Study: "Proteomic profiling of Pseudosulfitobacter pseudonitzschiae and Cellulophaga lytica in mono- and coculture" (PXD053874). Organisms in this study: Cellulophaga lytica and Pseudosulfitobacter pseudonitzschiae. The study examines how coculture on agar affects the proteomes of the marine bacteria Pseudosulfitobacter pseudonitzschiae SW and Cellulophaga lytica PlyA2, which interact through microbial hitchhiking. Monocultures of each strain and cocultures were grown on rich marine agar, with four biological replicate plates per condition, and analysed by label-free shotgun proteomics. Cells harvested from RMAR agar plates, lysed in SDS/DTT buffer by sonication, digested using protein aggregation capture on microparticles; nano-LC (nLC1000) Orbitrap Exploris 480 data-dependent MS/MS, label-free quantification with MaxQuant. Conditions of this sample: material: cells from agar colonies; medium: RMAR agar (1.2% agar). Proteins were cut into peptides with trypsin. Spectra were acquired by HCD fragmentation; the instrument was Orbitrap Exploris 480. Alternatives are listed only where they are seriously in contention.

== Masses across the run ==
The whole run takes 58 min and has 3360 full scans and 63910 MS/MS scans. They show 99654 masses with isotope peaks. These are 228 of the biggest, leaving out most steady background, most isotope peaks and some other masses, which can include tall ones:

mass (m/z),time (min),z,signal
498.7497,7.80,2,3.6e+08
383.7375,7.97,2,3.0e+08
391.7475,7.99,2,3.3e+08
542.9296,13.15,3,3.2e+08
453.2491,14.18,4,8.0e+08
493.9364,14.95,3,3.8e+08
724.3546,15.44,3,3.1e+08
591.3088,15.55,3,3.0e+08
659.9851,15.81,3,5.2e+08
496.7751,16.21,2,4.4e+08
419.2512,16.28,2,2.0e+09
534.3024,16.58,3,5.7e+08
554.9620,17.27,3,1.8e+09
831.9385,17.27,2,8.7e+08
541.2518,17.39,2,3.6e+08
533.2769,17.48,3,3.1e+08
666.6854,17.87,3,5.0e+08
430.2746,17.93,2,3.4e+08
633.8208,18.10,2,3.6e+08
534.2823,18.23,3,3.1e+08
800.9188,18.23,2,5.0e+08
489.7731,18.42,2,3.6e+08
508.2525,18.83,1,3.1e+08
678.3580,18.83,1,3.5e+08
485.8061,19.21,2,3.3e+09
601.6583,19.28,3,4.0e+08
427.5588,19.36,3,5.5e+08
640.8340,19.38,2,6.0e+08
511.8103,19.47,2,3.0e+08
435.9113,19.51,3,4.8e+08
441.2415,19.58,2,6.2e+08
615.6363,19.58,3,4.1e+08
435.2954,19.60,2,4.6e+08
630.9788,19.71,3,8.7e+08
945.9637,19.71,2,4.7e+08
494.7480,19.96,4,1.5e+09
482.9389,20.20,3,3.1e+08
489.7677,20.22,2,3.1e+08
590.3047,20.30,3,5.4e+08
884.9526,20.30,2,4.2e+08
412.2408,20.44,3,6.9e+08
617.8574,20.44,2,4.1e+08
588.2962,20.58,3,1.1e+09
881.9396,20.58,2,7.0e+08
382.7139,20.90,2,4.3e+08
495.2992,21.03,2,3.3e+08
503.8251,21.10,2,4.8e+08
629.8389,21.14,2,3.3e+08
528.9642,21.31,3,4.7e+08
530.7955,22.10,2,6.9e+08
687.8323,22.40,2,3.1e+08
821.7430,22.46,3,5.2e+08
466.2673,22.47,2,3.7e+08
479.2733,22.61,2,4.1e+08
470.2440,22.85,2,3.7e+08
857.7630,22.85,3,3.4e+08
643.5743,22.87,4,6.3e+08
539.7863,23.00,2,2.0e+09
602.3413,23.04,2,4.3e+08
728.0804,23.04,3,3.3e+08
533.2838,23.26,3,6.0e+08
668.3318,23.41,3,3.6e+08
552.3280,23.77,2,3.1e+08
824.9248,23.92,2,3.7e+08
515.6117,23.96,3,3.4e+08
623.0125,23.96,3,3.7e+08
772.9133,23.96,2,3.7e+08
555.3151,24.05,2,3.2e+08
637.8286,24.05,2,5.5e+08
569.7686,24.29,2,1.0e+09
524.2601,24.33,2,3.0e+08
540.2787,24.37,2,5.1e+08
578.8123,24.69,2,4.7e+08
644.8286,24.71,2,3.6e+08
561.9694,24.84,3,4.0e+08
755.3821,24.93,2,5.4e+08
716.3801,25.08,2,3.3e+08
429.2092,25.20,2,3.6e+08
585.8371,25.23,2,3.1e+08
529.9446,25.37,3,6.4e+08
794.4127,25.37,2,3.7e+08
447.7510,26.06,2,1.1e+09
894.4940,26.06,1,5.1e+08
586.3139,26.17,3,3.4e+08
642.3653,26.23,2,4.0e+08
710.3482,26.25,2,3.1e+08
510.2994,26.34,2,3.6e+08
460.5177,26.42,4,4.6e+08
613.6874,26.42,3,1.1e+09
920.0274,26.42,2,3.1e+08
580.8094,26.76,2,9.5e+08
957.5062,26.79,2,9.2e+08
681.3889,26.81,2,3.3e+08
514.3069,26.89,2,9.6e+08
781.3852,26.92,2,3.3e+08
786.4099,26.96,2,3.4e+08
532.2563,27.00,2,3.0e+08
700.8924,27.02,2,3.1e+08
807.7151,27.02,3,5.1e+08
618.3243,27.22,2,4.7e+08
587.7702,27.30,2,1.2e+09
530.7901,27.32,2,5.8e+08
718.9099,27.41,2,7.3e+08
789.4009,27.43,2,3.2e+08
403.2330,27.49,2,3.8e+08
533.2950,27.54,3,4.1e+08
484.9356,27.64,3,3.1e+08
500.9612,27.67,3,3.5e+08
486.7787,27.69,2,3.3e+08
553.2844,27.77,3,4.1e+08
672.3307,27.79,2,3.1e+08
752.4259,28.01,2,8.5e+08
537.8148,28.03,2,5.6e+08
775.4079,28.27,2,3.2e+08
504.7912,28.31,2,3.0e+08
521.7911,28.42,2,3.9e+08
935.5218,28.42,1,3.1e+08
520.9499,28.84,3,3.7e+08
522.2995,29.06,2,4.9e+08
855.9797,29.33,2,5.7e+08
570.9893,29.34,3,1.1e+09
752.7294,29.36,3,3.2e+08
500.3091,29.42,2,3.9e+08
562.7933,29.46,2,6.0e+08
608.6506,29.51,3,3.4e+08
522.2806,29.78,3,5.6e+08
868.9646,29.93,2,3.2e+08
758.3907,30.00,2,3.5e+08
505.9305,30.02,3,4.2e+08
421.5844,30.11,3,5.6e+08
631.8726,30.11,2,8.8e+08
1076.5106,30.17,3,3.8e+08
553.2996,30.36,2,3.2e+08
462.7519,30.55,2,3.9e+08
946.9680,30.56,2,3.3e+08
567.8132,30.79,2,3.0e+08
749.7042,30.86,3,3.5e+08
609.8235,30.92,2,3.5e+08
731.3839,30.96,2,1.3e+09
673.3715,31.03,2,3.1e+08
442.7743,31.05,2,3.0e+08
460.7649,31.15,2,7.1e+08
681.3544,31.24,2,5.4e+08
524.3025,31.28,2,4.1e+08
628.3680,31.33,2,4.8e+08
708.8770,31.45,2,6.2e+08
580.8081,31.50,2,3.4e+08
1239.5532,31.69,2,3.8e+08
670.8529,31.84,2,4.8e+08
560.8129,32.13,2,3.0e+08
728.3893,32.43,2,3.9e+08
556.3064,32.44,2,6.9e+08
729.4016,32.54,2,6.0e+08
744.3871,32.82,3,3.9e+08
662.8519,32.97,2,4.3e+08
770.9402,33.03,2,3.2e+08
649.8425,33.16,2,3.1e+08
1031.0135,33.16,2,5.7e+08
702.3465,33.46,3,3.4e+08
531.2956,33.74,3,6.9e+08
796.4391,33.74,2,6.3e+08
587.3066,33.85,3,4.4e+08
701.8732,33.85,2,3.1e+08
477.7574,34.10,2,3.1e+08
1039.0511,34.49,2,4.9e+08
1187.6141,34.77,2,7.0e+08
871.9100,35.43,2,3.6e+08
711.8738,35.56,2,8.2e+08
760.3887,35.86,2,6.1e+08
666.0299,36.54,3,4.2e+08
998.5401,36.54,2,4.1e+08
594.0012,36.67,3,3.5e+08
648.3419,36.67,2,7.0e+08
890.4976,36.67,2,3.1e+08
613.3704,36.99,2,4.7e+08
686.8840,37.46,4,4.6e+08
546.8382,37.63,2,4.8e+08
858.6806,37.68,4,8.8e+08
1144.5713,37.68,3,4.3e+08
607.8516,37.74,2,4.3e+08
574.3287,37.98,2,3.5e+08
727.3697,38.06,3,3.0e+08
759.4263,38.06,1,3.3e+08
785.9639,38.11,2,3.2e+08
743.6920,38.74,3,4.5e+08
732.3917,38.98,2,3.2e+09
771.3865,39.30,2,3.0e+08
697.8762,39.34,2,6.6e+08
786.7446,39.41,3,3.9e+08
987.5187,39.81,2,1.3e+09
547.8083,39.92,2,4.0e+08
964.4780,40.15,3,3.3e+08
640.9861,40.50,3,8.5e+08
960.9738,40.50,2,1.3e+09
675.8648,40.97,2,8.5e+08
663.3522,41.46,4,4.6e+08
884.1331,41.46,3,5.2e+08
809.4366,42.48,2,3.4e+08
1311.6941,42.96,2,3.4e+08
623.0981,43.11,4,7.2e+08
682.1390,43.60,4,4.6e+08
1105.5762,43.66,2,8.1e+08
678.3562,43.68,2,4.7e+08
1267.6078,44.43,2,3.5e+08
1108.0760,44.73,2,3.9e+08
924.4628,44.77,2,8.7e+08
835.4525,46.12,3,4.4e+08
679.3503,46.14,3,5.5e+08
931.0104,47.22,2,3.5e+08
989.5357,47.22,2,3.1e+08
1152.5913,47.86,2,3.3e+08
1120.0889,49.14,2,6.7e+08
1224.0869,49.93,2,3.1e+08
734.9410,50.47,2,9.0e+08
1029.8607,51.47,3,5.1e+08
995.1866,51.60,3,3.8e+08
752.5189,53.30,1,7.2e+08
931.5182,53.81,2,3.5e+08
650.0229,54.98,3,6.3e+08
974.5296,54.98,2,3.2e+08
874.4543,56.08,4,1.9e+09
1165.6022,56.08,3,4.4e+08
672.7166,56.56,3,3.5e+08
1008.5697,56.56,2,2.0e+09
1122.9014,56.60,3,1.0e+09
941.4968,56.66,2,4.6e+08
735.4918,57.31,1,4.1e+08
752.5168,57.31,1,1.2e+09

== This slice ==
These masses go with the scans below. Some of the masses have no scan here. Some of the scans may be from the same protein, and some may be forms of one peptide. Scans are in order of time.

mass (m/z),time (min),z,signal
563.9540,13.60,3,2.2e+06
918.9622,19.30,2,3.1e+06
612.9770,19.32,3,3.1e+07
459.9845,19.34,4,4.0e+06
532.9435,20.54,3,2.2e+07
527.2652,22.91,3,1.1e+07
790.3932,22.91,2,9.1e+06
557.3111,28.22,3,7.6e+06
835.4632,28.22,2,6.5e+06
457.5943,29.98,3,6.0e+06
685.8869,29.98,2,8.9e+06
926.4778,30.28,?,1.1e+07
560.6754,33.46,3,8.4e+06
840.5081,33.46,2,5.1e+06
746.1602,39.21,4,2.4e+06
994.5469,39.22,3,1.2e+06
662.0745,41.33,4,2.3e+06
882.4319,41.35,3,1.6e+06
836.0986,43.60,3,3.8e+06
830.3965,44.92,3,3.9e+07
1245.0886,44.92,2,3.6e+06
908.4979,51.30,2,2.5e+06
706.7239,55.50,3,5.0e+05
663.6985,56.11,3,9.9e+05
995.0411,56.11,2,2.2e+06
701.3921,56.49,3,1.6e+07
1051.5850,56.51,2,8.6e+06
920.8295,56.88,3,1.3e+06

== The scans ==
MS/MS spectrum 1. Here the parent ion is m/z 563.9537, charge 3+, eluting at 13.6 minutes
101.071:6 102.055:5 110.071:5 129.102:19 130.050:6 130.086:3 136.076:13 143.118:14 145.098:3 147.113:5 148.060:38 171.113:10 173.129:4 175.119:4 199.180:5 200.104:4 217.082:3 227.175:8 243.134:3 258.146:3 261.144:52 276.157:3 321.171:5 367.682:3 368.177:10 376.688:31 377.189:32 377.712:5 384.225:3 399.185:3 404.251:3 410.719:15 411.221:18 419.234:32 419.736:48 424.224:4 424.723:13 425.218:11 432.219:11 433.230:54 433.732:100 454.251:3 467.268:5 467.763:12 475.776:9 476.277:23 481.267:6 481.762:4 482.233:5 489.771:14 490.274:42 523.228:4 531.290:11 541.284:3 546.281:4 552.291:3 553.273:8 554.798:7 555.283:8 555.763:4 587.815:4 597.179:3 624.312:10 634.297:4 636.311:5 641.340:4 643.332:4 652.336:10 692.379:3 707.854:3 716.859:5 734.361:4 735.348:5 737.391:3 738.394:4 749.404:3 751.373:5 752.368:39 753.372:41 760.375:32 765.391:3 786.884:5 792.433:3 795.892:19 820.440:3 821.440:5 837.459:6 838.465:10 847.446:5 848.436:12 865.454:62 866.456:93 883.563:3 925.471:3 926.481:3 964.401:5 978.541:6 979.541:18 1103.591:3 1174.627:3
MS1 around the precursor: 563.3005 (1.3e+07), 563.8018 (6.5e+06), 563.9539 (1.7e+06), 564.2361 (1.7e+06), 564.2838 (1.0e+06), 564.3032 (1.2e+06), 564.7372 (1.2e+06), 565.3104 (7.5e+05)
Top candidate: VASEEASSHQLFKEK (90%)
Assigned peaks: 101.07 imm. Q, 102.06 imm. E, 110.07 imm. H, 129.10 y1-H2O, 130.09 y1-NH3, 143.12 a2, 147.11 y1, 171.11 b2, 258.15 b3, 276.16 y2, 404.25 y3, 552.29 y9^2, 587.82 y10^2, 643.33 y11-H2O^2, 652.34 y11^2, 707.85 b13^2, 716.86 y12^2, 751.37 y13-H2O^2, 760.38 y13^2, 786.88 y14-H2O^2, 795.89 y14^2, 1103.59 y9, 1174.63 y10

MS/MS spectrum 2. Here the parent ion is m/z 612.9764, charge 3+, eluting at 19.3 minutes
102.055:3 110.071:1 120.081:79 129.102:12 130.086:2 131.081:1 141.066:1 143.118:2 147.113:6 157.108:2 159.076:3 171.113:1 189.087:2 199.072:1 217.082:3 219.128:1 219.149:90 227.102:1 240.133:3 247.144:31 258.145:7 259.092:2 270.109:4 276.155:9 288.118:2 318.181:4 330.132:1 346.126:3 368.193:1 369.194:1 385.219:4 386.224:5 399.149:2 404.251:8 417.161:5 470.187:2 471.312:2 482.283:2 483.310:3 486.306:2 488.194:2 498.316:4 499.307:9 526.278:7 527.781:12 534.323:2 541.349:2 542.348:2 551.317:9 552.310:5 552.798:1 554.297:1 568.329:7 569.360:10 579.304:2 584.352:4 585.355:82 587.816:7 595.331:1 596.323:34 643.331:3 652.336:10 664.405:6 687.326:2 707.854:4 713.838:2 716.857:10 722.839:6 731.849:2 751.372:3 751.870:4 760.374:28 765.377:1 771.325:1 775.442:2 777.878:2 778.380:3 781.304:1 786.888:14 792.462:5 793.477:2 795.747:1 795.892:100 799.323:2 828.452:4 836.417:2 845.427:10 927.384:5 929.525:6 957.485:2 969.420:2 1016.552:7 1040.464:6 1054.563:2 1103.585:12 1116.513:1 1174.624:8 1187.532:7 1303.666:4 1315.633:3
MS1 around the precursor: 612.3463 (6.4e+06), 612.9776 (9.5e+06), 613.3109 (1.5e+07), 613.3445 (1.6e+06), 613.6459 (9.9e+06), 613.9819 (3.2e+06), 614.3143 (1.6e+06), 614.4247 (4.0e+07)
Against scan 1, the neutral mass is about 147.07 Da heavier. The peaks in common include scan 1's y3, y9, y10, y10^2, y11^2, y12^2, y13^2 and y14^2. Moved by the same mass: that scan's b2 to 318.18 (b3 here).
Top candidate: FVASEEASSHQLFKEK (99%)
Assigned peaks: 102.06 imm. E, 110.07 imm. H, 120.08 imm. F, 129.10 y1-H2O, 130.09 y1-NH3, 131.08 internal AS-CO, 141.07 internal AS-H2O, 143.12 internal VA-CO, 147.11 y1, 159.08 internal AS, 171.11 internal VA, 189.09 internal SE-CO, 199.07 internal SE-H2O, 217.08 internal SE, 219.15 a2, 247.14 b2, 258.15 y2-H2O, 259.09 internal EE, 270.11 internal ASE-H2O, 276.16 y2, 288.12 internal ASE, 318.18 b3, 330.13 internal EEA, 346.13 internal SEE, 404.25 y3, 417.16 internal ASEE, 526.28 internal HQLF, 551.32 y4, 579.30 y10-NH3^2, 587.82 y10^2, 643.33 y11-H2O^2, 652.34 y11^2, 664.41 y5, 707.85 y12-H2O^2, 716.86 y12^2, 751.37 y13-H2O^2, 751.87 y13-H2O^2 isotope, 760.37 y13^2, 775.44 y6-NH3, 786.89 y14-H2O^2, 792.46 y6, 795.89 y14^2, 836.42 y15-H2O^2, 845.43 y15^2, 929.53 y7, 1016.55 y8, 1103.59 y9, 1174.62 y10, 1303.67 y11

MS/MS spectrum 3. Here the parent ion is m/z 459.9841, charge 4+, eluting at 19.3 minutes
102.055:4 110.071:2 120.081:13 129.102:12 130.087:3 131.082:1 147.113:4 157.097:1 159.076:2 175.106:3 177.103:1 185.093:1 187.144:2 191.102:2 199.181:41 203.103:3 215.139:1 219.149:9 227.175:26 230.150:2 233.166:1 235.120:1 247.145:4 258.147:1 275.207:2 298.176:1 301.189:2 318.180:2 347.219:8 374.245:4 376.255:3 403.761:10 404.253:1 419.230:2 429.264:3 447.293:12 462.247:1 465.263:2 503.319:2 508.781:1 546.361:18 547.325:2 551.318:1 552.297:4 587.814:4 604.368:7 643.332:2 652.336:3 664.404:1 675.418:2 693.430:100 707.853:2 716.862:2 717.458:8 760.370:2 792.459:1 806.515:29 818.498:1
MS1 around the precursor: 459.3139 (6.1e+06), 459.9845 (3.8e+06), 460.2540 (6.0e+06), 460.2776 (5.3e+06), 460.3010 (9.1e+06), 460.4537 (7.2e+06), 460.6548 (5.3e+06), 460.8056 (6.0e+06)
The same neutral mass as scan 2, in a different charge state and at about the same time. The peaks in common include scan 2's y3, y4, y5, y6, y10^2, y11^2, y12^2 and y13^2.
Top candidate: FVASEEASSHQLFKEK (99%)
Assigned peaks: 102.06 imm. E, 110.07 imm. H, 120.08 imm. F, 129.10 y1-H2O, 130.09 y1-NH3, 147.11 y1, 219.15 a2, 247.15 b2, 258.15 y2-H2O, 318.18 b3, 404.25 y3, 465.26 y7^2, 508.78 y8^2, 551.32 y4, 552.30 y9^2, 587.81 y10^2, 643.33 y11-H2O^2, 652.34 y11^2, 664.40 y5, 707.85 y12-H2O^2, 716.86 y12^2, 760.37 y13^2, 792.46 y6
Probable second peptide in the scan: ILFVATKK/2 at m/z 460.30, with 227.18 b2, 275.21 y2, 374.25 b3, 376.26 y3, 447.29 y4, 546.36 y5, 693.43 y6, 806.52 y7

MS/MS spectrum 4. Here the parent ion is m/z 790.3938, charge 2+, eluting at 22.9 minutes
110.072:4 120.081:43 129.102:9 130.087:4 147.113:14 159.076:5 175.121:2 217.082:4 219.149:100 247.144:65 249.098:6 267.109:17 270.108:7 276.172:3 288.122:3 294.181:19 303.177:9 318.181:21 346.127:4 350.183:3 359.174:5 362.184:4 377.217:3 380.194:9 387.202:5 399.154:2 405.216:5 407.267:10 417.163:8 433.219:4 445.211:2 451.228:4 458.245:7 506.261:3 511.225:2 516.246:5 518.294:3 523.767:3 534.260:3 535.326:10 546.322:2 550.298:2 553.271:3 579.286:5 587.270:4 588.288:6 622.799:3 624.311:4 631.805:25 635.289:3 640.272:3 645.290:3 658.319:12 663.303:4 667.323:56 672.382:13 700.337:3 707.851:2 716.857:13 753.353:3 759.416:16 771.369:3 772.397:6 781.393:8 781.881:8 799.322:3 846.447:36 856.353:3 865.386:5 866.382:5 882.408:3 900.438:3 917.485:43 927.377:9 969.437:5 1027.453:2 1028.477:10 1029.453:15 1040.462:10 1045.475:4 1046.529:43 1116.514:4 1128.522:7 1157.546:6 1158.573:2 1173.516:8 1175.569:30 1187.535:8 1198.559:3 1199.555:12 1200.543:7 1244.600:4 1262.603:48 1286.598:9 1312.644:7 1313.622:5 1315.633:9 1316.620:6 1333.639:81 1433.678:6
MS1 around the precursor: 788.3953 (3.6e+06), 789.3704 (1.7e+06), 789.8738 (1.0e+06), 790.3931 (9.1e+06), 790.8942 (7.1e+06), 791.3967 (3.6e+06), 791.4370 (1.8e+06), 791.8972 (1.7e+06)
Relative to scan 3, the neutral mass is about 257.13 Da lighter. The peaks in common include that scan's b2, b3 and y1. Moved by the same mass, divided by the ion's charge: that scan's y4 to 294.18 (y2 here), y5 to 407.27 (y3 here), y6 to 535.33 (y4 here), y11^2 to 523.77 (y9^2 here), y12^2 to 588.29 (y10^2 here).
Top candidate: FVASEEASSHQLFK (99%)
Assigned peaks: 110.07 imm. H, 120.08 imm. F, 129.10 y1-H2O, 130.09 y1-NH3, 147.11 y1, 159.08 internal AS, 217.08 internal SE, 219.15 a2, 247.14 b2, 270.11 internal ASE-H2O, 276.17 y2-H2O, 288.12 internal ASE, 294.18 y2, 318.18 b3, 346.13 internal SEE, 377.22 a4, 387.20 b4-H2O, 405.22 b4, 407.27 y3, 417.16 internal ASEE, 506.26 a5, 516.25 b5-H2O, 518.29 y4-NH3, 523.77 y9^2, 534.26 b5, 535.33 y4, 579.29 y10-H2O^2, 588.29 y10^2, 622.80 y11-H2O^2, 631.81 y11^2, 635.29 b12-NH3^2, 645.29 b6-H2O, 658.32 y12-H2O^2, 663.30 b6, 667.32 y12^2, 672.38 y5, 707.85 y13-H2O^2, 716.86 y13^2, 759.42 y6, 781.39 precursor-H2O^2, 781.88 precursor-NH3^2, 846.45 y7, 917.49 y8, 1027.45 b10-H2O, 1046.53 y9, 1173.52 b11, 1175.57 y10, 1244.60 y11-H2O, 1262.60 y11, 1286.60 b12, 1315.63 y12-H2O, 1316.62 y12-NH3, 1333.64 y12, 1433.68 b13
Probable second peptide in the scan: EHIAVYGEFNDQR/2 at m/z 789.37, with 175.12 y1, 267.11 b2, 303.18 y2, 380.19 b3, 451.23 b4, 550.30 b5, 865.39 y7

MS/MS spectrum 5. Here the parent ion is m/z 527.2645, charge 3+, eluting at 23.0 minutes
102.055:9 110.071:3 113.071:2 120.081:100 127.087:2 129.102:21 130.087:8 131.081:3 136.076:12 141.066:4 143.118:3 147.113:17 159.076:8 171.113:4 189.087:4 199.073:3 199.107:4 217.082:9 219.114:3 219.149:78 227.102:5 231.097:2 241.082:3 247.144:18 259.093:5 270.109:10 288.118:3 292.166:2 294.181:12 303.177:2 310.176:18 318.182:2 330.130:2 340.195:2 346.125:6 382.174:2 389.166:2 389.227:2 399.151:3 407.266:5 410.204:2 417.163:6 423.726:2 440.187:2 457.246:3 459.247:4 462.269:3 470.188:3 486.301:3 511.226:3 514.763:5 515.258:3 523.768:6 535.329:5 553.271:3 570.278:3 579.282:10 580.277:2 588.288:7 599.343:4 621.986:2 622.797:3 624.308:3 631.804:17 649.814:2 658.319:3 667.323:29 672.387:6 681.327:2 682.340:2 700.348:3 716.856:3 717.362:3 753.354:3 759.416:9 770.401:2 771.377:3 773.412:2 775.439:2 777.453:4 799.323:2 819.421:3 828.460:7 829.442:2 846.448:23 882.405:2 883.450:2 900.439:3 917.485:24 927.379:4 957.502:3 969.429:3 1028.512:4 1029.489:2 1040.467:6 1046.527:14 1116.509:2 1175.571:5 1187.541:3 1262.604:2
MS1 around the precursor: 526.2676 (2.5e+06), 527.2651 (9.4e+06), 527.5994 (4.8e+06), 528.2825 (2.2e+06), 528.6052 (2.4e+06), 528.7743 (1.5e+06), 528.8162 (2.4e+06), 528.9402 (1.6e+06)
Same neutral mass as scan 4, at another charge and at about the same time. The peaks in common include that scan's y9, y9^2, y10, y10^2, y11, y11^2, y12^2 and y13^2.
Top candidate: FVASEEASSHQLFK (99%)
Assigned peaks: 102.06 imm. E, 110.07 imm. H, 120.08 imm. F, 129.10 y1-H2O, 130.09 y1-NH3, 131.08 internal AS-CO, 141.07 internal AS-H2O, 143.12 internal VA-CO, 147.11 y1, 159.08 internal AS, 171.11 internal VA, 189.09 internal SE-CO, 199.07 internal SE-H2O, 217.08 internal SE, 219.15 a2, 231.10 internal EE-CO, 241.08 internal EE-H2O, 247.14 b2, 259.09 internal EE, 270.11 internal ASE-H2O, 288.12 internal ASE, 294.18 y2, 318.18 b3, 330.13 internal EEA, 346.13 internal SEE, 407.27 y3, 417.16 internal ASEE, 423.73 y7^2, 440.19 internal SSHQ, 459.25 y8^2, 514.76 y9-H2O^2, 515.26 y9-NH3^2, 523.77 y9^2, 535.33 y4, 579.28 y10-H2O^2, 588.29 y10^2, 622.80 y11-H2O^2, 631.80 y11^2, 658.32 y12-H2O^2, 667.32 y12^2, 672.39 y5, 716.86 y13^2, 717.36 y13^2 isotope, 759.42 y6, 846.45 y7, 917.49 y8, 1028.51 y9-H2O, 1046.53 y9, 1175.57 y10, 1262.60 y11

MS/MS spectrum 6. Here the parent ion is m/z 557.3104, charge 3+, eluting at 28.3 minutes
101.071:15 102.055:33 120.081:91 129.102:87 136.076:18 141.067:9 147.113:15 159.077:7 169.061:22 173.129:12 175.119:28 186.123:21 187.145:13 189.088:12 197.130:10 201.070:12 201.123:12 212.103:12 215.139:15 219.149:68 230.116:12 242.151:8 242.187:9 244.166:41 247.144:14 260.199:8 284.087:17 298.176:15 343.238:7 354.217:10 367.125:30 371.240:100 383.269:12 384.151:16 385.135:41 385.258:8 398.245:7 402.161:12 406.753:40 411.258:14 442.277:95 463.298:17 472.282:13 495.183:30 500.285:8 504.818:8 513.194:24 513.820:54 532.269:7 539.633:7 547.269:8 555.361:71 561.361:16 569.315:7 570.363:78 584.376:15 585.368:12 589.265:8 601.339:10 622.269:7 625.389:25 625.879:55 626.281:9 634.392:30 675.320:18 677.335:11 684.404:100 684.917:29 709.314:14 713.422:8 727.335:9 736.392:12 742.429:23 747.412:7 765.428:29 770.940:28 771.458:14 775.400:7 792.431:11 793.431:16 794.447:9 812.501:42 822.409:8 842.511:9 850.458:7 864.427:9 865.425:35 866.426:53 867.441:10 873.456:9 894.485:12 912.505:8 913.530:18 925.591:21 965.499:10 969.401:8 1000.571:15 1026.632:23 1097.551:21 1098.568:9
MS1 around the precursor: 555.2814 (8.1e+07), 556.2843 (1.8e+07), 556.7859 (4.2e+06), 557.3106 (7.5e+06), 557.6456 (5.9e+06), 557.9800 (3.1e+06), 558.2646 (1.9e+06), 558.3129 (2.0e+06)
Top candidate: EGDTQLTLKELAPVR (99%)
Assigned peaks: 101.07 imm. Q, 102.06 a1, 159.08 a2, 169.06 b2-H2O, 175.12 y1, 186.12 y3^2, 187.15 internal LT-CO, 197.13 internal PV, 212.10 internal TQ-H2O, 215.14 internal LT, 230.12 internal TQ, 242.15 internal QL, 242.19 internal LK, 284.09 b3-H2O, 354.22 y3-NH3, 371.24 y3, 385.14 b4-H2O, 398.25 y7-NH3^2, 402.16 internal GDTQ, 406.75 y7^2, 442.28 y4, 463.30 y8^2, 504.82 y9-H2O^2, 513.19 b5-H2O, 513.82 y9^2, 555.36 y5, 561.36 y10-H2O^2, 570.36 y10^2, 625.39 y11-H2O^2, 625.88 y11-NH3^2, 626.28 b6-H2O, 634.39 y11^2, 684.40 y6, 684.92 y12^2, 742.43 y13^2, 770.94 y14^2, 812.50 y7, 925.59 y8, 1026.63 y9, 1097.55 b10-H2O

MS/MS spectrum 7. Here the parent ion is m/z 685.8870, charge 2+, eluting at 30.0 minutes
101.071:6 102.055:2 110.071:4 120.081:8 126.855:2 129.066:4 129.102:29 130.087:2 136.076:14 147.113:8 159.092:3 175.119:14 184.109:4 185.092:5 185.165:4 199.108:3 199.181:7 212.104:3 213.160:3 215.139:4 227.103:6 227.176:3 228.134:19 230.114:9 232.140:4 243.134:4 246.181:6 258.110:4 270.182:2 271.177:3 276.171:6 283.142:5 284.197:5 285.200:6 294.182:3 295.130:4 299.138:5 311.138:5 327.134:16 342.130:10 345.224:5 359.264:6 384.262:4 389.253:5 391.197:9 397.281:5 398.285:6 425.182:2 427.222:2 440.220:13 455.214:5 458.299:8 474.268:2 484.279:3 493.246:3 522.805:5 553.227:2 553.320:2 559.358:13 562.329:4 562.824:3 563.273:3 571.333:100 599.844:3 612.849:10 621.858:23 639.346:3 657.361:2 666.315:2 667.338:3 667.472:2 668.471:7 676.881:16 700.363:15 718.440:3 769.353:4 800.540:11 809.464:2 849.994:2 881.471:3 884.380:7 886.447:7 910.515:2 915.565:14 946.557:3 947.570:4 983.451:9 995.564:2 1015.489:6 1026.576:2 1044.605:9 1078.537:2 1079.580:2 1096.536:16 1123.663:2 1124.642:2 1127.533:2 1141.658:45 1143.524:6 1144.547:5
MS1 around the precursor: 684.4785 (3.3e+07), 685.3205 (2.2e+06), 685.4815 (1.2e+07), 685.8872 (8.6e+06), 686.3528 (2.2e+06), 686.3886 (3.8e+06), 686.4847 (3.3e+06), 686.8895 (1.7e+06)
Top candidate: GATPEDLKTLLGR (99%)
Assigned peaks: 101.07 a2, 102.06 imm. E, 129.07 b2, 175.12 y1, 199.11 internal TP, 199.18 internal LL-CO, 212.10 b3-H2O, 215.14 internal TL, 227.10 internal PE, 227.18 internal LL, 230.11 b3, 232.14 y2, 284.20 internal LLG, 342.13 internal PED, 345.22 y3, 455.21 internal PEDL, 522.81 y9^2, 553.23 b6-H2O, 559.36 y5, 562.33 y10-H2O^2, 562.82 y10-NH3^2, 571.33 y10^2, 612.85 y11-H2O^2, 621.86 y11^2, 666.32 b7-H2O, 676.88 precursor-H2O^2, 800.54 y7, 915.57 y8, 1044.61 y9, 1124.64 y10-NH3, 1141.66 y10

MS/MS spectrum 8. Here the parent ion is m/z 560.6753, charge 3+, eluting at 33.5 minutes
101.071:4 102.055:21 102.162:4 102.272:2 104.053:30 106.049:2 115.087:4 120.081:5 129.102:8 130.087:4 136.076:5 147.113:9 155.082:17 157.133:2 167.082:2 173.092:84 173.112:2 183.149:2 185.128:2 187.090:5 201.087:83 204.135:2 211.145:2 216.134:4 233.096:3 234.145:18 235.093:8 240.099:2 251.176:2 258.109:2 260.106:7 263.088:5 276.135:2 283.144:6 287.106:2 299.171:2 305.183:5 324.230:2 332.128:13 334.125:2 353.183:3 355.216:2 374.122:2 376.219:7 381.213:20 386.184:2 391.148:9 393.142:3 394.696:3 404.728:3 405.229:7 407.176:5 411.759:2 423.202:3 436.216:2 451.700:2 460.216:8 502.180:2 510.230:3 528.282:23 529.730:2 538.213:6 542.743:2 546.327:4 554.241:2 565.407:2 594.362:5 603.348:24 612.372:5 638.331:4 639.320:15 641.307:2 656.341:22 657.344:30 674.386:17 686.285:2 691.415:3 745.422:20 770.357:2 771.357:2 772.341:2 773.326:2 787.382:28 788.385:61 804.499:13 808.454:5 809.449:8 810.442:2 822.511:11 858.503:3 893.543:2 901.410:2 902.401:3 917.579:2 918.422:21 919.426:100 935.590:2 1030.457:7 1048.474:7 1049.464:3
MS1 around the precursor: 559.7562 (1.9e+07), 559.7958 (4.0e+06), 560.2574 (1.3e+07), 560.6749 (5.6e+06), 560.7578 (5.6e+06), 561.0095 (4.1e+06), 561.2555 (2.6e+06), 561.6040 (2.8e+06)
Top candidate: EQLKIPLIAAGGIATGK (99%)
Assigned peaks: 101.07 imm. Q, 102.06 a1, 129.10 y1-H2O, 130.09 y1-NH3, 147.11 y1, 204.14 y2, 240.10 b2-H2O, 258.11 b2, 299.17 internal AGGI, 305.18 y3, 324.23 internal IPL, 353.18 b3-H2O, 355.22 b6^2, 376.22 y4, 411.76 b7^2, 546.33 y6, 594.36 b5-H2O, 603.35 y7, 612.37 b5, 674.39 y8, 691.42 b6-H2O, 745.42 y9, 804.50 b7-H2O, 822.51 b7, 858.50 y10, 917.58 b8-H2O, 935.59 b8

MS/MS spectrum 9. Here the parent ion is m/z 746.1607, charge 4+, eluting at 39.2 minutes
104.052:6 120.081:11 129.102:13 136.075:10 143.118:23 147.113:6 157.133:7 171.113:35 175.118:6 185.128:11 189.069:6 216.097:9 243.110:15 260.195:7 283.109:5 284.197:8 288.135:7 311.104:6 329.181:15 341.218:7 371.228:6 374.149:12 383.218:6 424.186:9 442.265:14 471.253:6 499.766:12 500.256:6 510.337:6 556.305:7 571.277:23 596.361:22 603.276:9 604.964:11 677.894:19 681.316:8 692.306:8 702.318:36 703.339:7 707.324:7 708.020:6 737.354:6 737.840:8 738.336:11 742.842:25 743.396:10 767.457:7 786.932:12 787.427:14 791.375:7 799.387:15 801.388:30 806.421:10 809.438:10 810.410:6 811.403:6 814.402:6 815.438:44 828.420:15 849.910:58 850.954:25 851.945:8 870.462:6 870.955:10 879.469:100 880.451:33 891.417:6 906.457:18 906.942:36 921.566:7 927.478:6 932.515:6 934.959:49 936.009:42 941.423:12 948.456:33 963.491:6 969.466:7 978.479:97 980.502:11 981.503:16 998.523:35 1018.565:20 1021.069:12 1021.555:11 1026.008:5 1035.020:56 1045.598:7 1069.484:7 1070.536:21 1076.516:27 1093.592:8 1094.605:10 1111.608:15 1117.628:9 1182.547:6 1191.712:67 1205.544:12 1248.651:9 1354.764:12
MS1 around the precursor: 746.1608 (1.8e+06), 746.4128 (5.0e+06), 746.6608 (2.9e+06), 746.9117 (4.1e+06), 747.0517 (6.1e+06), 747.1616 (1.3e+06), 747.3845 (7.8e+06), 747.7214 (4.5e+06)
Top candidate: LASAVSNAGGLGIIGAGSMYPDVLKEHILK (99%)
Assigned peaks: 104.05 imm. M, 129.10 y1-H2O, 136.08 imm. Y, 147.11 y1, 157.13 a2, 185.13 b2, 216.10 internal AGS, 243.11 internal NAG, 260.20 y2, 284.20 internal LGI, 329.18 internal ASAV, 341.22 internal GLGI, 371.23 internal LKE, 442.27 b5, 510.34 y4, 596.36 y10^2, 677.89 y11^2, 743.40 y12^2, 786.93 y13^2, 787.43 y13^2 isotope, 806.42 y14-H2O^2, 810.41 b10-H2O, 811.40 b10-NH3, 815.44 y14^2, 828.42 b10, 850.95 y15^2, 870.46 b27^3, 870.96 y16-NH3^2, 879.47 y16^2, 927.48 y17-NH3^2, 936.01 y17^2, 980.50 b12-H2O, 981.50 b12-NH3, 998.52 b12, 1021.07 y19^2, 1093.59 b13-H2O, 1094.61 b13-NH3, 1111.61 b13, 1191.71 y10, 1354.76 y11

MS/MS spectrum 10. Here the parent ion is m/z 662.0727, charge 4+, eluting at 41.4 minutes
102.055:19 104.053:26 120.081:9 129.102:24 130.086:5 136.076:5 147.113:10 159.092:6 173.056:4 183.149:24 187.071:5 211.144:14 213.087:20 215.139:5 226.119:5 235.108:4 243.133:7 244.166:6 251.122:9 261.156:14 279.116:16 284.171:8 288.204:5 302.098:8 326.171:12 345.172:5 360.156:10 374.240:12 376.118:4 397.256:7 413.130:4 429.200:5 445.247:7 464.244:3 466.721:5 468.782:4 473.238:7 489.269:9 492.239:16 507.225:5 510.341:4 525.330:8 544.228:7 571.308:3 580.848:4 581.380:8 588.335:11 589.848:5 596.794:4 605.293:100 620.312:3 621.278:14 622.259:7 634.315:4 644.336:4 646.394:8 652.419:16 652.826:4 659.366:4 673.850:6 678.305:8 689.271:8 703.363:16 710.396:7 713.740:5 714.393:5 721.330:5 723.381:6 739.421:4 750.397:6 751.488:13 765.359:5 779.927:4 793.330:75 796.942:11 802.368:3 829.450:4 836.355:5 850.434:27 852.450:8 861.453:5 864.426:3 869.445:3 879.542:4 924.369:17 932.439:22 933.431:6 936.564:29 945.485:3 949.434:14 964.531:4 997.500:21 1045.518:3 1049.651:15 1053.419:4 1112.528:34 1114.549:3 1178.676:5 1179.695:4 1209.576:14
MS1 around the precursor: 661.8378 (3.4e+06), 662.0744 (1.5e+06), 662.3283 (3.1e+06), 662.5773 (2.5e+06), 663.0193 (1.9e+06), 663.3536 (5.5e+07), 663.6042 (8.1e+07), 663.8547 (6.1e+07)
Top candidate: RGMFEGDMEDGELEIGQVAAIIHK (99%)
Assigned peaks: 102.06 imm. E, 104.05 imm. M, 120.08 imm. F, 129.10 y1-H2O, 130.09 y1-NH3, 147.11 y1, 284.17 y2, 302.10 internal EGD, 345.17 b3, 376.12 internal DME, 397.26 y3, 429.20 internal GELE, 464.24 a4, 468.78 y9^2, 492.24 b4, 510.34 y4, 525.33 y10^2, 580.85 y11-H2O^2, 581.38 y5, 589.85 y11^2, 621.28 b5, 646.39 y12^2, 652.42 y6, 678.31 b6, 739.42 y14^2, 751.49 y7, 793.33 b7, 796.94 y15^2, 852.45 y16-H2O^2, 861.45 y16^2, 879.54 y8, 924.37 b8, 936.56 y9, 1049.65 y10, 1053.42 b9, 1178.68 y11

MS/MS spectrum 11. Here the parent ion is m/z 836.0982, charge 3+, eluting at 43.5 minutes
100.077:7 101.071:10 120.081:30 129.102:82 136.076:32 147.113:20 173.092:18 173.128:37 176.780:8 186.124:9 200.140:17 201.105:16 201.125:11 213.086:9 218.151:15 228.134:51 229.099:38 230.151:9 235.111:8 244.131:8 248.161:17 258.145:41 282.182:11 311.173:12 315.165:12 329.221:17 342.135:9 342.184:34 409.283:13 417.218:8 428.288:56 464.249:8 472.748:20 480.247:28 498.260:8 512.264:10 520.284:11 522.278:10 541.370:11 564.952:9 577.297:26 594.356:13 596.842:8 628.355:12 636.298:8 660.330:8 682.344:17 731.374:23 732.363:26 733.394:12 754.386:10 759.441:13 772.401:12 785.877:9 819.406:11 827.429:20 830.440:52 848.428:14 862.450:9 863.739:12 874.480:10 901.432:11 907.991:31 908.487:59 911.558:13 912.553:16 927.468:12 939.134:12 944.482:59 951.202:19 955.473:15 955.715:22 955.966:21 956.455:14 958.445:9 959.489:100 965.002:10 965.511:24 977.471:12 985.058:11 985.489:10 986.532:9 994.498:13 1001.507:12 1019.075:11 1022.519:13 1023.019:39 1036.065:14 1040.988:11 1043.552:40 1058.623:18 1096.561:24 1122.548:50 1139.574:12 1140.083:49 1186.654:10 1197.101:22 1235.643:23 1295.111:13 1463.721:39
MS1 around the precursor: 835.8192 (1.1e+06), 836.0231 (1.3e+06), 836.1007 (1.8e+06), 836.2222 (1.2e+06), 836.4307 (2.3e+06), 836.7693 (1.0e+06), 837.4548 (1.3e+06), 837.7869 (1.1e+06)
Top candidate: ATDKPFAVNVPMLYPNVEEIMK (99%)
Assigned peaks: 120.08 imm. F, 129.10 y1-H2O, 136.08 imm. Y, 147.11 y1, 173.09 b2, 311.17 internal NVP, 342.18 internal PML, 472.75 b9^2, 480.25 y8^2, 520.28 y4, 522.28 b10^2, 660.33 b6, 682.34 internal PNVEEI, 731.37 b7, 732.36 y12^2, 830.44 b8, 927.47 b9-NH3, 944.48 b9, 959.49 y8, 985.49 b18-NH3^2, 1043.55 b10, 1122.55 y9, 1235.64 y10, 1463.72 y12

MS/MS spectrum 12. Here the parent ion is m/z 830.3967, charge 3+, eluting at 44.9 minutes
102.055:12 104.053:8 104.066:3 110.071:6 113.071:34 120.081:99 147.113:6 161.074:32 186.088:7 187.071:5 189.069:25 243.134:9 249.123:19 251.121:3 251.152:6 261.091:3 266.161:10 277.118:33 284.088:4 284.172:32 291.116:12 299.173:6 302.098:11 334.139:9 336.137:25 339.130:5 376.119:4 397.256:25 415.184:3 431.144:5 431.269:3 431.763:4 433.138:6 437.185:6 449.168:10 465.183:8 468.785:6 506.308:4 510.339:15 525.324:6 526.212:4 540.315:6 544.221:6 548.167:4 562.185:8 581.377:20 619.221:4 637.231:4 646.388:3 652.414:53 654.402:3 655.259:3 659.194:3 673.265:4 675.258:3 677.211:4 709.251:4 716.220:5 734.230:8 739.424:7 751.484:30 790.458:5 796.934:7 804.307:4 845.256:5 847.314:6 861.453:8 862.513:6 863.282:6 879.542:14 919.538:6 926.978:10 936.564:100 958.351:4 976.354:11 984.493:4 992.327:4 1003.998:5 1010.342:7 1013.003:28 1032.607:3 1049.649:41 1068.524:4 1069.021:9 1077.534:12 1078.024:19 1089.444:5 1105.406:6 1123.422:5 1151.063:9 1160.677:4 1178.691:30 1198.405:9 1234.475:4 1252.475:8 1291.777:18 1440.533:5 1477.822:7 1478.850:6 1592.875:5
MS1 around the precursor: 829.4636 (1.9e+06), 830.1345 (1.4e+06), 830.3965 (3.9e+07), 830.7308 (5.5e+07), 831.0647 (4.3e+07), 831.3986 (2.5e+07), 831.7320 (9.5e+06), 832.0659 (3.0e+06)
Against scan 10, this peptide measures about 156.09 Da lighter. The peaks in common include that scan's y9^2, y10, y10^2, y11, y12^2, y14^2, y15^2 and y16^2. Moved by the same mass: scan 10's b4 to 336.14 (b3 here), b5 to 465.18 (b4 here), b7 to 637.23 (b6 here).
Top candidate: GMFEGDMEDGELEIGQVAAIIHK (99%)
Assigned peaks: 102.06 imm. E, 104.05 imm. M, 110.07 imm. H, 120.08 imm. F, 147.11 y1, 161.07 a2, 186.09 internal GQ, 187.07 internal EG, 189.07 b2, 243.13 internal EL, 249.12 internal FE-CO, 251.15 internal IH, 261.09 internal ME, 266.16 y2-H2O, 277.12 internal FE, 284.09 internal EGD-H2O, 284.17 y2, 299.17 internal IGQ, 302.10 internal EGD, 334.14 internal FEG, 336.14 b3, 376.12 internal DME, 397.26 y3, 415.18 internal DGEL, 431.14 internal EDGE, 431.76 y8-NH3^2, 433.14 internal EGDM, 437.19 a4, 449.17 internal FEGD, 465.18 b4, 468.79 y9^2, 510.34 y4, 525.32 y10^2, 581.38 y5, 619.22 b6-H2O, 637.23 b6, 646.39 y12^2, 652.41 y6, 739.42 y14^2, 751.48 y7, 796.93 y15^2, 861.45 y16^2, 862.51 y8-NH3, 879.54 y8, 919.54 y9-NH3, 926.98 y17^2, 936.56 y9, 984.49 y18^2, 1004.00 y19-H2O^2, 1013.00 y19^2, 1049.65 y10, 1068.52 y20-H2O^2, 1069.02 y20-NH3^2, 1077.53 y20^2, 1151.06 y21^2, 1160.68 y11-H2O, 1178.69 y11, 1198.41 b11, 1291.78 y12, 1440.53 b13, 1592.88 y15

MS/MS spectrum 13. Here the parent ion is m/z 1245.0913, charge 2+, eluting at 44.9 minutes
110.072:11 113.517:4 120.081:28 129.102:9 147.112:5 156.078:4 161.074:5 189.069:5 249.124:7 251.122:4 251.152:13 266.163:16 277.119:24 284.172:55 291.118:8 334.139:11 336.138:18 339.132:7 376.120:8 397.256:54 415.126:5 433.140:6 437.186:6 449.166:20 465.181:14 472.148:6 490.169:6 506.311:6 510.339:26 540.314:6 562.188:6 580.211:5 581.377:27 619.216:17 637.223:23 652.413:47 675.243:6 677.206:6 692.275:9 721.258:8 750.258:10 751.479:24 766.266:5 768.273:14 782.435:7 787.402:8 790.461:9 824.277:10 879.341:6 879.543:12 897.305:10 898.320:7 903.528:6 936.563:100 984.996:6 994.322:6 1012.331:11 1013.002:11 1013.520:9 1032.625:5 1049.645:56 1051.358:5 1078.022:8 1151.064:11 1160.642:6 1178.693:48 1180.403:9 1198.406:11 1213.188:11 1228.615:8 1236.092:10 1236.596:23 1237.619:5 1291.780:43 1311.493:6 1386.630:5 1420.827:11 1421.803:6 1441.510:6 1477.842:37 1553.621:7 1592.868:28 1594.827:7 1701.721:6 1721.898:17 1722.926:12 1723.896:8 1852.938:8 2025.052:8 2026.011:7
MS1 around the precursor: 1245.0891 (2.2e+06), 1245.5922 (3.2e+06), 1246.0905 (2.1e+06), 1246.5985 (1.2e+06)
Same neutral mass as scan 12, at another charge and at about the same time. Recurring here: scan 12's y8, y9, y10, y11, y12, y15, y19^2 and y21^2.
Top candidate: GMFEGDMEDGELEIGQVAAIIHK (99%)
Assigned peaks: 110.07 imm. H, 120.08 imm. F, 129.10 y1-H2O, 147.11 y1, 161.07 a2, 189.07 b2, 249.12 internal FE-CO, 251.15 internal IH, 266.16 y2-H2O, 277.12 internal FE, 284.17 y2, 334.14 internal FEG, 336.14 b3, 376.12 internal DME, 397.26 y3, 433.14 internal EGDM, 437.19 a4, 449.17 internal FEGD, 465.18 b4, 510.34 y4, 581.38 y5, 619.22 b6-H2O, 637.22 b6, 652.41 y6, 750.26 b7-H2O, 751.48 y7, 768.27 b7, 879.54 y8, 897.31 b8, 936.56 y9, 994.32 b9-H2O, 1012.33 b9, 1013.00 y19^2, 1032.63 y10-NH3, 1049.65 y10, 1051.36 b10-H2O, 1151.06 y21^2, 1178.69 y11, 1180.40 b11-H2O, 1198.41 b11, 1236.09 precursor-H2O^2, 1236.60 precursor-H2O^2 isotope, 1291.78 y12, 1311.49 b12, 1420.83 y13, 1477.84 y14, 1553.62 b14, 1592.87 y15, 1721.90 y16, 1852.94 y17

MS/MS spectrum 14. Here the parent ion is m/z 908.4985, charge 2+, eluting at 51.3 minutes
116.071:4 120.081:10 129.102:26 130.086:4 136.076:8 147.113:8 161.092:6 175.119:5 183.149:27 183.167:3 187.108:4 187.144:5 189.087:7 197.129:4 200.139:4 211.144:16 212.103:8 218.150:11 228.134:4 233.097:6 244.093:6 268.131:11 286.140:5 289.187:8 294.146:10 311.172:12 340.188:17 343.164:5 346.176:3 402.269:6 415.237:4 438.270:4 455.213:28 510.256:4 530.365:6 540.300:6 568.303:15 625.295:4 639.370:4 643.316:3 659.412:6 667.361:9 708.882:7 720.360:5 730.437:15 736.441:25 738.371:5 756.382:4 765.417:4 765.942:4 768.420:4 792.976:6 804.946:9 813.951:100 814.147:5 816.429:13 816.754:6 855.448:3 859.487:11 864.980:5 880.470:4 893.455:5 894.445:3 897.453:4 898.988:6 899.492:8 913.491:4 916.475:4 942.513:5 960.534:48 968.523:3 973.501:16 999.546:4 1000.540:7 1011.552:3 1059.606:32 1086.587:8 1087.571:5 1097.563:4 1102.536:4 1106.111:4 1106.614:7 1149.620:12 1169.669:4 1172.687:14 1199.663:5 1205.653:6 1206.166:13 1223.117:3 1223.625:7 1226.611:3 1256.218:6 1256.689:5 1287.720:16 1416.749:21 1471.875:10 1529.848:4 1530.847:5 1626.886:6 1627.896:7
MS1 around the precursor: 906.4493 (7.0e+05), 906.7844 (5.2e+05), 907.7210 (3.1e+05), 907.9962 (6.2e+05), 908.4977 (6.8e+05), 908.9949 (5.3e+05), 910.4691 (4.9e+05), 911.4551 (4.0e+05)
Top candidate: STPIEDLVTEAEKLAAK at M+1 (90%)
Assigned peaks: 129.10 y1-H2O, 130.09 y1-NH3, 147.11 y1, 161.09 a2, 183.15 internal PI-CO, 189.09 b2, 200.14 y2-H2O, 211.14 internal PI, 218.15 y2, 268.13 b3-H2O, 286.14 b3, 289.19 y3, 340.19 internal PIE, 402.27 y4, 455.21 internal PIED, 510.26 b5-H2O, 530.37 y5, 659.41 y6, 708.88 y13^2, 730.44 y7, 738.37 b7-H2O, 756.38 b7, 765.42 y14^2, 804.95 y15-H2O^2, 813.95 y15^2, 855.45 b8, 859.49 y8, 898.99 precursor-H2O^2, 899.49 precursor-NH3^2, 942.51 y9-H2O, 960.53 y9, 1059.61 y10, 1172.69 y11, 1287.72 y12, 1416.75 y13, 1529.85 y14, 1530.85 y14 isotope, 1626.89 y15, 1627.90 y15 isotope

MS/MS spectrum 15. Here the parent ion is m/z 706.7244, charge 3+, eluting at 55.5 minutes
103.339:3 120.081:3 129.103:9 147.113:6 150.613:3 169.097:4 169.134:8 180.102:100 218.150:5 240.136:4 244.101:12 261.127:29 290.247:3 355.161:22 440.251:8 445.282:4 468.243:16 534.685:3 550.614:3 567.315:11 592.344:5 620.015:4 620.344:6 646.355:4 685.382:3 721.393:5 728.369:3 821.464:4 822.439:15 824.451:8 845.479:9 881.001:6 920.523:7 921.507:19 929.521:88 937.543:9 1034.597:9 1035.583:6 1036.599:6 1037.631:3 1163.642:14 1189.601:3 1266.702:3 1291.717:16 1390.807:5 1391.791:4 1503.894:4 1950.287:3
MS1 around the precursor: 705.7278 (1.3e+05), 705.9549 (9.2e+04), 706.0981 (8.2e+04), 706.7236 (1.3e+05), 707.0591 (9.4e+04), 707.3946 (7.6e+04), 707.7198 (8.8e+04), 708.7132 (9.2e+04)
Top candidate: IM(ox)PAADIVKEIVTEFNLAK (99%)
Assigned peaks: 120.08 imm. F, 129.10 y1-H2O, 147.11 y1, 169.10 internal PA, 218.15 y2, 240.14 internal PAA, 261.13 b2, 355.16 internal PAAD, 445.28 y4, 567.32 internal PAADIV, 592.34 y5, 620.02 y17^3, 646.36 y11^2, 721.39 y6, 728.37 b7, 822.44 y7, 845.48 y15^2, 881.00 y16^2, 920.52 y17-H2O^2, 921.51 y8, 929.52 y17^2, 1034.60 y9, 1163.64 y10, 1291.72 y11, 1390.81 y12, 1503.89 y13

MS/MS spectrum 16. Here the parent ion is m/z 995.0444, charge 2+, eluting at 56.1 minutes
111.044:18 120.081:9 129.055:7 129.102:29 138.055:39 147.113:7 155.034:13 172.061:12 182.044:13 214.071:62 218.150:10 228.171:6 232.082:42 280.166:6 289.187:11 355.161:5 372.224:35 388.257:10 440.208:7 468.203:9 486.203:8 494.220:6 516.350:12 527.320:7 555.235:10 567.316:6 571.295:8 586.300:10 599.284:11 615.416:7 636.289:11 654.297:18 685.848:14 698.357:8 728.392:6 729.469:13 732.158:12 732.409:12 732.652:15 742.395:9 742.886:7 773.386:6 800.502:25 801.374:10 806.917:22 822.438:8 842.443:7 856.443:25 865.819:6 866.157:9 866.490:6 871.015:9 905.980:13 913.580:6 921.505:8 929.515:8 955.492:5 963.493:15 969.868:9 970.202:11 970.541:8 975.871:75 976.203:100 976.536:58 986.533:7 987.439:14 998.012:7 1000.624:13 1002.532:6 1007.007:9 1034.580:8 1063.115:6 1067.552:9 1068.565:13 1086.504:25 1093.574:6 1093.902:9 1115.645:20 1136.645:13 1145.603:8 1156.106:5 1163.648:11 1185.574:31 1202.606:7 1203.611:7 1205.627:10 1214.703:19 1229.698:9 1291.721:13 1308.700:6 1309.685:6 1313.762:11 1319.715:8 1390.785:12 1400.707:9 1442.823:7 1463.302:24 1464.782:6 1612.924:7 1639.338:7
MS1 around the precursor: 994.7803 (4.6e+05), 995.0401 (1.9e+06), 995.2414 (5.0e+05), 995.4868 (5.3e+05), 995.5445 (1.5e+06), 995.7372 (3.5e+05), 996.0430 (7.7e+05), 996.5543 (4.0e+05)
Compared with scan 15, the neutral mass is about 129.08 Da lighter. Recurring here: scan 15's y2, y7, y8, y9, y10, y11, y12 and y17^2. Moved by the same mass: scan 15's b7 to 599.28 (b6 here).
Top candidate: MPAADIVKEIVTEFNLAK (90%)
Assigned peaks: 120.08 imm. F, 129.10 y1-H2O, 147.11 y1, 218.15 y2, 486.20 b5, 571.30 a6, 599.28 b6, 698.36 b7, 822.44 y7, 921.51 y8, 929.52 y17^2, 955.49 b9, 986.53 precursor-NH3^2, 1034.58 y9, 1068.57 b10, 1145.60 y10-H2O, 1163.65 y10, 1291.72 y11, 1390.79 y12

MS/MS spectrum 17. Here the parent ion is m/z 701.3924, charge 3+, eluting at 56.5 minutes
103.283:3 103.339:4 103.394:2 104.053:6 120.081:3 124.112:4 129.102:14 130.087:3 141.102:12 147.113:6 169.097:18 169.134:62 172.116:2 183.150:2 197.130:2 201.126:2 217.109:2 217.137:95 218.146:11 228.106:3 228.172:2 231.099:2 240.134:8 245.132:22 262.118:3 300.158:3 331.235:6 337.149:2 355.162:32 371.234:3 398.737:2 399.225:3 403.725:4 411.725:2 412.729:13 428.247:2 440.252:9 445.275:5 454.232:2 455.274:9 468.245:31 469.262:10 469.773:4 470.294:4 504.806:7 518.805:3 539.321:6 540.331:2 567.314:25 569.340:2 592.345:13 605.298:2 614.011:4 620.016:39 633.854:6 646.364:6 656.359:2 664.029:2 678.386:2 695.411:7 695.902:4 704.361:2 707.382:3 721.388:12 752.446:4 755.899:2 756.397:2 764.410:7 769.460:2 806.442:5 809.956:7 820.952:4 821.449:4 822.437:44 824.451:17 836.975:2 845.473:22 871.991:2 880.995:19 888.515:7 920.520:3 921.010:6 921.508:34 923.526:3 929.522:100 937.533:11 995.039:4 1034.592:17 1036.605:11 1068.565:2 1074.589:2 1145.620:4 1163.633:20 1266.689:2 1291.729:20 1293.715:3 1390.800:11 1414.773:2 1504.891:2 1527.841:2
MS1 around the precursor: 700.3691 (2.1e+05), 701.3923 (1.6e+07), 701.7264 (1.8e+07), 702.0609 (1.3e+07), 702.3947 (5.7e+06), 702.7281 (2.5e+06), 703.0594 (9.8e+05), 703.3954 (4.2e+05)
Relative to scan 15, this peptide measures about 16.00 Da lighter. Recurring here: that scan's y10, y11, y11^2, y12, y15^2, y16^2, y17^2 and y17^3. Moved by the same mass: scan 15's b2 to 245.13.
Top candidate: IMPAADIVKEIVTEFNLAK (99%)
Assigned peaks: 104.05 imm. M, 120.08 imm. F, 129.10 y1-H2O, 130.09 y1-NH3, 141.10 internal PA-CO, 147.11 y1, 169.10 internal PA, 201.13 y2-NH3, 217.14 a2, 218.15 y2, 228.17 internal VK, 231.10 internal TE, 240.13 internal PAA, 245.13 b2, 262.12 internal FN, 300.16 internal ADI, 331.24 y3, 355.16 internal PAAD, 399.23 internal ADIV, 411.73 y7^2, 428.25 y4-NH3, 445.28 y4, 468.25 internal PAADI, 567.31 internal PAADIV, 592.35 y5, 620.02 y17^3, 646.36 y11^2, 695.90 y12^2, 704.36 y6-NH3, 721.39 y6, 752.45 y13^2, 809.96 y14^2, 822.44 y7, 836.98 y15-NH3^2, 845.47 y15^2, 871.99 y16-H2O^2, 881.00 y16^2, 920.52 y17-H2O^2, 921.01 y17-NH3^2, 921.51 y8, 929.52 y17^2, 995.04 y18^2, 1034.59 y9, 1068.57 b10, 1145.62 y10-H2O, 1163.63 y10, 1291.73 y11, 1390.80 y12

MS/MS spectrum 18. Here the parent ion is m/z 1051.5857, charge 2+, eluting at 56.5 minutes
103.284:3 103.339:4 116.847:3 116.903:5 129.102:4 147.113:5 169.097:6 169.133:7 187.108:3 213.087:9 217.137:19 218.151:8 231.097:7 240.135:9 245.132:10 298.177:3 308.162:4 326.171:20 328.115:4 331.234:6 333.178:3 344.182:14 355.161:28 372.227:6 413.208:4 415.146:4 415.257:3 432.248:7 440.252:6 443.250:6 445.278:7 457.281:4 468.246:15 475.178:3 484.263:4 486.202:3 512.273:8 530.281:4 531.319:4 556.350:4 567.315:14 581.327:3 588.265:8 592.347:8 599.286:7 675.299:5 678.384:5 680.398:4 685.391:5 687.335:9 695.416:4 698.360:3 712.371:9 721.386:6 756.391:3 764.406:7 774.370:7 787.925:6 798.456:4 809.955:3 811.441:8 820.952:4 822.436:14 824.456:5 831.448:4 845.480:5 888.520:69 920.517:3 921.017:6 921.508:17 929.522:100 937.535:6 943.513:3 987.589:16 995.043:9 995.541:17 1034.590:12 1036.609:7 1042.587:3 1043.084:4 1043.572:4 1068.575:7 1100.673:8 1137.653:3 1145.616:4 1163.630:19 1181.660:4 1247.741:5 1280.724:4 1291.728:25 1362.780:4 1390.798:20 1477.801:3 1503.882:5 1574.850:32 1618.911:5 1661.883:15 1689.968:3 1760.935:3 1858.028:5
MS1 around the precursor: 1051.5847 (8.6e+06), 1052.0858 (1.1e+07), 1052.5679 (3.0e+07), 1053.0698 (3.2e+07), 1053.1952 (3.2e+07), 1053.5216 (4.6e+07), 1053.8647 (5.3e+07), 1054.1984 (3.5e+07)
Same neutral mass as scan 17, in a different charge state and at about the same time. The peaks in common include that scan's y9, y10, y11, y12, y14^2, y15^2, y17^2 and y18^2.
Top candidate: IMPAADIVKEIVTEFNLAK (99%)
Assigned peaks: 129.10 y1-H2O, 147.11 y1, 169.10 internal PA, 217.14 a2, 218.15 y2, 240.14 internal PAA, 245.13 b2, 331.23 y3, 355.16 internal PAAD, 445.28 y4, 468.25 internal PAADI, 484.26 b5, 567.32 internal PAADIV, 592.35 y5, 599.29 b6, 712.37 b7, 721.39 y6, 809.96 y14^2, 811.44 b8, 822.44 y7, 845.48 y15^2, 920.52 y17-H2O^2, 921.02 y17-NH3^2, 921.51 y8, 929.52 y17^2, 995.04 y18^2, 995.54 y18^2 isotope, 1034.59 y9, 1042.59 precursor-H2O^2, 1043.08 precursor-H2O^2 isotope, 1068.58 b10, 1145.62 y10-H2O, 1163.63 y10, 1181.66 b11, 1280.72 b12, 1291.73 y11, 1390.80 y12, 1503.88 y13, 1618.91 y14, 1858.03 y17
Probable second peptide in the scan: ETIVSPDDFLVPLFVVEGK/2 at m/z 1052.57, with 231.10 b2, 333.18 y3, 344.18 b3, 432.25 y4, 443.25 b4, 530.28 b5, 531.32 y5, 678.38 y6, 888.52 y8, 987.59 y9, 1100.67 y10, 1247.74 y11, 1477.80 y13, 1574.85 y14, 1661.88 y15

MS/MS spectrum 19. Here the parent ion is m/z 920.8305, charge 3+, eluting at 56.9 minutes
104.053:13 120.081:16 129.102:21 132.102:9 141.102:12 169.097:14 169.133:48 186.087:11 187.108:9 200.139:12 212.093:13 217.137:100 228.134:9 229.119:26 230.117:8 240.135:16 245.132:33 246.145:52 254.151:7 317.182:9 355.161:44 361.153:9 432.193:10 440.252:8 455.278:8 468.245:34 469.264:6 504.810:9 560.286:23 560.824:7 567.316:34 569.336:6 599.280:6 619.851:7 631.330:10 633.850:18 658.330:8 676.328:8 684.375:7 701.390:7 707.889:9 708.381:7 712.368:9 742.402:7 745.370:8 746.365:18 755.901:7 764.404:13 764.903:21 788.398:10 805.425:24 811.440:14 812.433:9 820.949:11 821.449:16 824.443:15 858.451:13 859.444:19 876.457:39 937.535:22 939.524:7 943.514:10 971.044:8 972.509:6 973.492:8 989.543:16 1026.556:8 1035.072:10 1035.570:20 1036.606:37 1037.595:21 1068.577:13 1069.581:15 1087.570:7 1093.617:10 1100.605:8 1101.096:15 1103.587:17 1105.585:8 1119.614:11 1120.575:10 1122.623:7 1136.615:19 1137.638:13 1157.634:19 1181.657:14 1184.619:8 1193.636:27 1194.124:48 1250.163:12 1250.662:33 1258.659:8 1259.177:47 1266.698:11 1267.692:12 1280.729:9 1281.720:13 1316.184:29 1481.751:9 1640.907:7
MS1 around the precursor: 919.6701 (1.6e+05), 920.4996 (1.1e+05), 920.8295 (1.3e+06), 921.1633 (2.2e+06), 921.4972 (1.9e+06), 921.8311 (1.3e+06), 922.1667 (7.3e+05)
Against scan 18, this peptide measures about 658.31 Da heavier. Shared peaks include that scan's b2, b6, b7, b8, b10, b11 and b12. Moved by the same mass: scan 18's y1 to 805.43 (y7 here), y2 to 876.46 (y8 here), y3 to 989.54 (y9 here), y4 to 1103.59 (y10 here), y5 to 1250.66 (y11 here).
Top candidate: IMPAADIVKEIVTEFNLAKTQMANL (99%)
Assigned peaks: 104.05 imm. M, 120.08 imm. F, 132.10 y1, 217.14 a2, 228.13 y2-H2O, 229.12 y2-NH3, 240.14 internal PAA, 245.13 b2, 246.15 y2, 317.18 y3, 355.16 internal PAAD, 361.15 internal TQM, 432.19 internal TQMA, 468.25 internal PAADI, 567.32 internal PAADIV, 599.28 b6, 684.38 a7, 712.37 b7, 788.40 y7-NH3, 805.43 y7, 811.44 b8, 858.45 y8-H2O, 859.44 y8-NH3, 876.46 y8, 939.52 b9, 972.51 y9-NH3, 989.54 y9, 1068.58 b10, 1069.58 b10 isotope, 1103.59 y10, 1181.66 b11, 1250.16 y23-NH3^2, 1250.66 y11, 1258.66 y23^2, 1280.73 b12

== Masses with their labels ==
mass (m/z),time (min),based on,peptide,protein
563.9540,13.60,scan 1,VASEEASSHQLFKEK,2-nitropropane dioxygenase NPD (F0RGM7)
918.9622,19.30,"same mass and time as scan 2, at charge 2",FVASEEASSHQLFKEK,2-nitropropane dioxygenase NPD (F0RGM7)
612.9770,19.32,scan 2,FVASEEASSHQLFKEK,2-nitropropane dioxygenase NPD (F0RGM7)
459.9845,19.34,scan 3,FVASEEASSHQLFKEK,2-nitropropane dioxygenase NPD (F0RGM7)
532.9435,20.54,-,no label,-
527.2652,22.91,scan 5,FVASEEASSHQLFK,2-nitropropane dioxygenase NPD (F0RGM7)
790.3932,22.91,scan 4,FVASEEASSHQLFK,2-nitropropane dioxygenase NPD (F0RGM7)
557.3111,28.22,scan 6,EGDTQLTLKELAPVR,2-nitropropane dioxygenase NPD (F0RGM7)
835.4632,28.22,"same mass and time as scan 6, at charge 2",EGDTQLTLKELAPVR,2-nitropropane dioxygenase NPD (F0RGM7)
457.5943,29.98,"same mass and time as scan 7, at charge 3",GATPEDLKTLLGR,2-nitropropane dioxygenase NPD (F0RGM7)
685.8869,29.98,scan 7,GATPEDLKTLLGR,2-nitropropane dioxygenase NPD (F0RGM7)
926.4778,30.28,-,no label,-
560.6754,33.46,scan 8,EQLKIPLIAAGGIATGK,2-nitropropane dioxygenase NPD (F0RGM7)
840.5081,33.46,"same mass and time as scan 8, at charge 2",EQLKIPLIAAGGIATGK,2-nitropropane dioxygenase NPD (F0RGM7)
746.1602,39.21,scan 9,LASAVSNAGGLGIIGAGSMYPDVLKEHILK,2-nitropropane dioxygenase NPD (F0RGM7)
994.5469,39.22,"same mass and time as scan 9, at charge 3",LASAVSNAGGLGIIGAGSMYPDVLKEHILK,2-nitropropane dioxygenase NPD (F0RGM7)
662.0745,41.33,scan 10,RGMFEGDMEDGELEIGQVAAIIHK,2-nitropropane dioxygenase NPD (F0RGM7)
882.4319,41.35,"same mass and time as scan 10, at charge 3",RGMFEGDMEDGELEIGQVAAIIHK,2-nitropropane dioxygenase NPD (F0RGM7)
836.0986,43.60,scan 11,ATDKPFAVNVPMLYPNVEEIMK,2-nitropropane dioxygenase NPD (F0RGM7)
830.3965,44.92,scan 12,GMFEGDMEDGELEIGQVAAIIHK,2-nitropropane dioxygenase NPD (F0RGM7)
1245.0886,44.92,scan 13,GMFEGDMEDGELEIGQVAAIIHK,2-nitropropane dioxygenase NPD (F0RGM7)
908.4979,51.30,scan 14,STPIEDLVTEAEKLAAK at M+1,rimO
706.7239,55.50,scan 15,IM(ox)PAADIVKEIVTEFNLAK,2-nitropropane dioxygenase NPD (F0RGM7)
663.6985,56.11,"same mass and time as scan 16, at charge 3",MPAADIVKEIVTEFNLAK,2-nitropropane dioxygenase NPD (F0RGM7)
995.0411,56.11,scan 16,MPAADIVKEIVTEFNLAK,2-nitropropane dioxygenase NPD (F0RGM7)
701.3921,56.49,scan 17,IMPAADIVKEIVTEFNLAK,2-nitropropane dioxygenase NPD (F0RGM7)
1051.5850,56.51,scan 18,IMPAADIVKEIVTEFNLAK,2-nitropropane dioxygenase NPD (F0RGM7)
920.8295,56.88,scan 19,IMPAADIVKEIVTEFNLAKTQMANL,2-nitropropane dioxygenase NPD (F0RGM7)

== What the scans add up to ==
- Scans 1, 2, 3, 4, 5, 6, 7, 8, 9, 10, 11, 12, 13, 15, 16, 17, 18 and 19: 13 peptides of 2-nitropropane dioxygenase NPD (Celly_0217, F0RGM7). These scans cover residues 28-57, 61-82, 161-177, 196-211, 217-231, 248-260 and 265-313 of its 313 residues.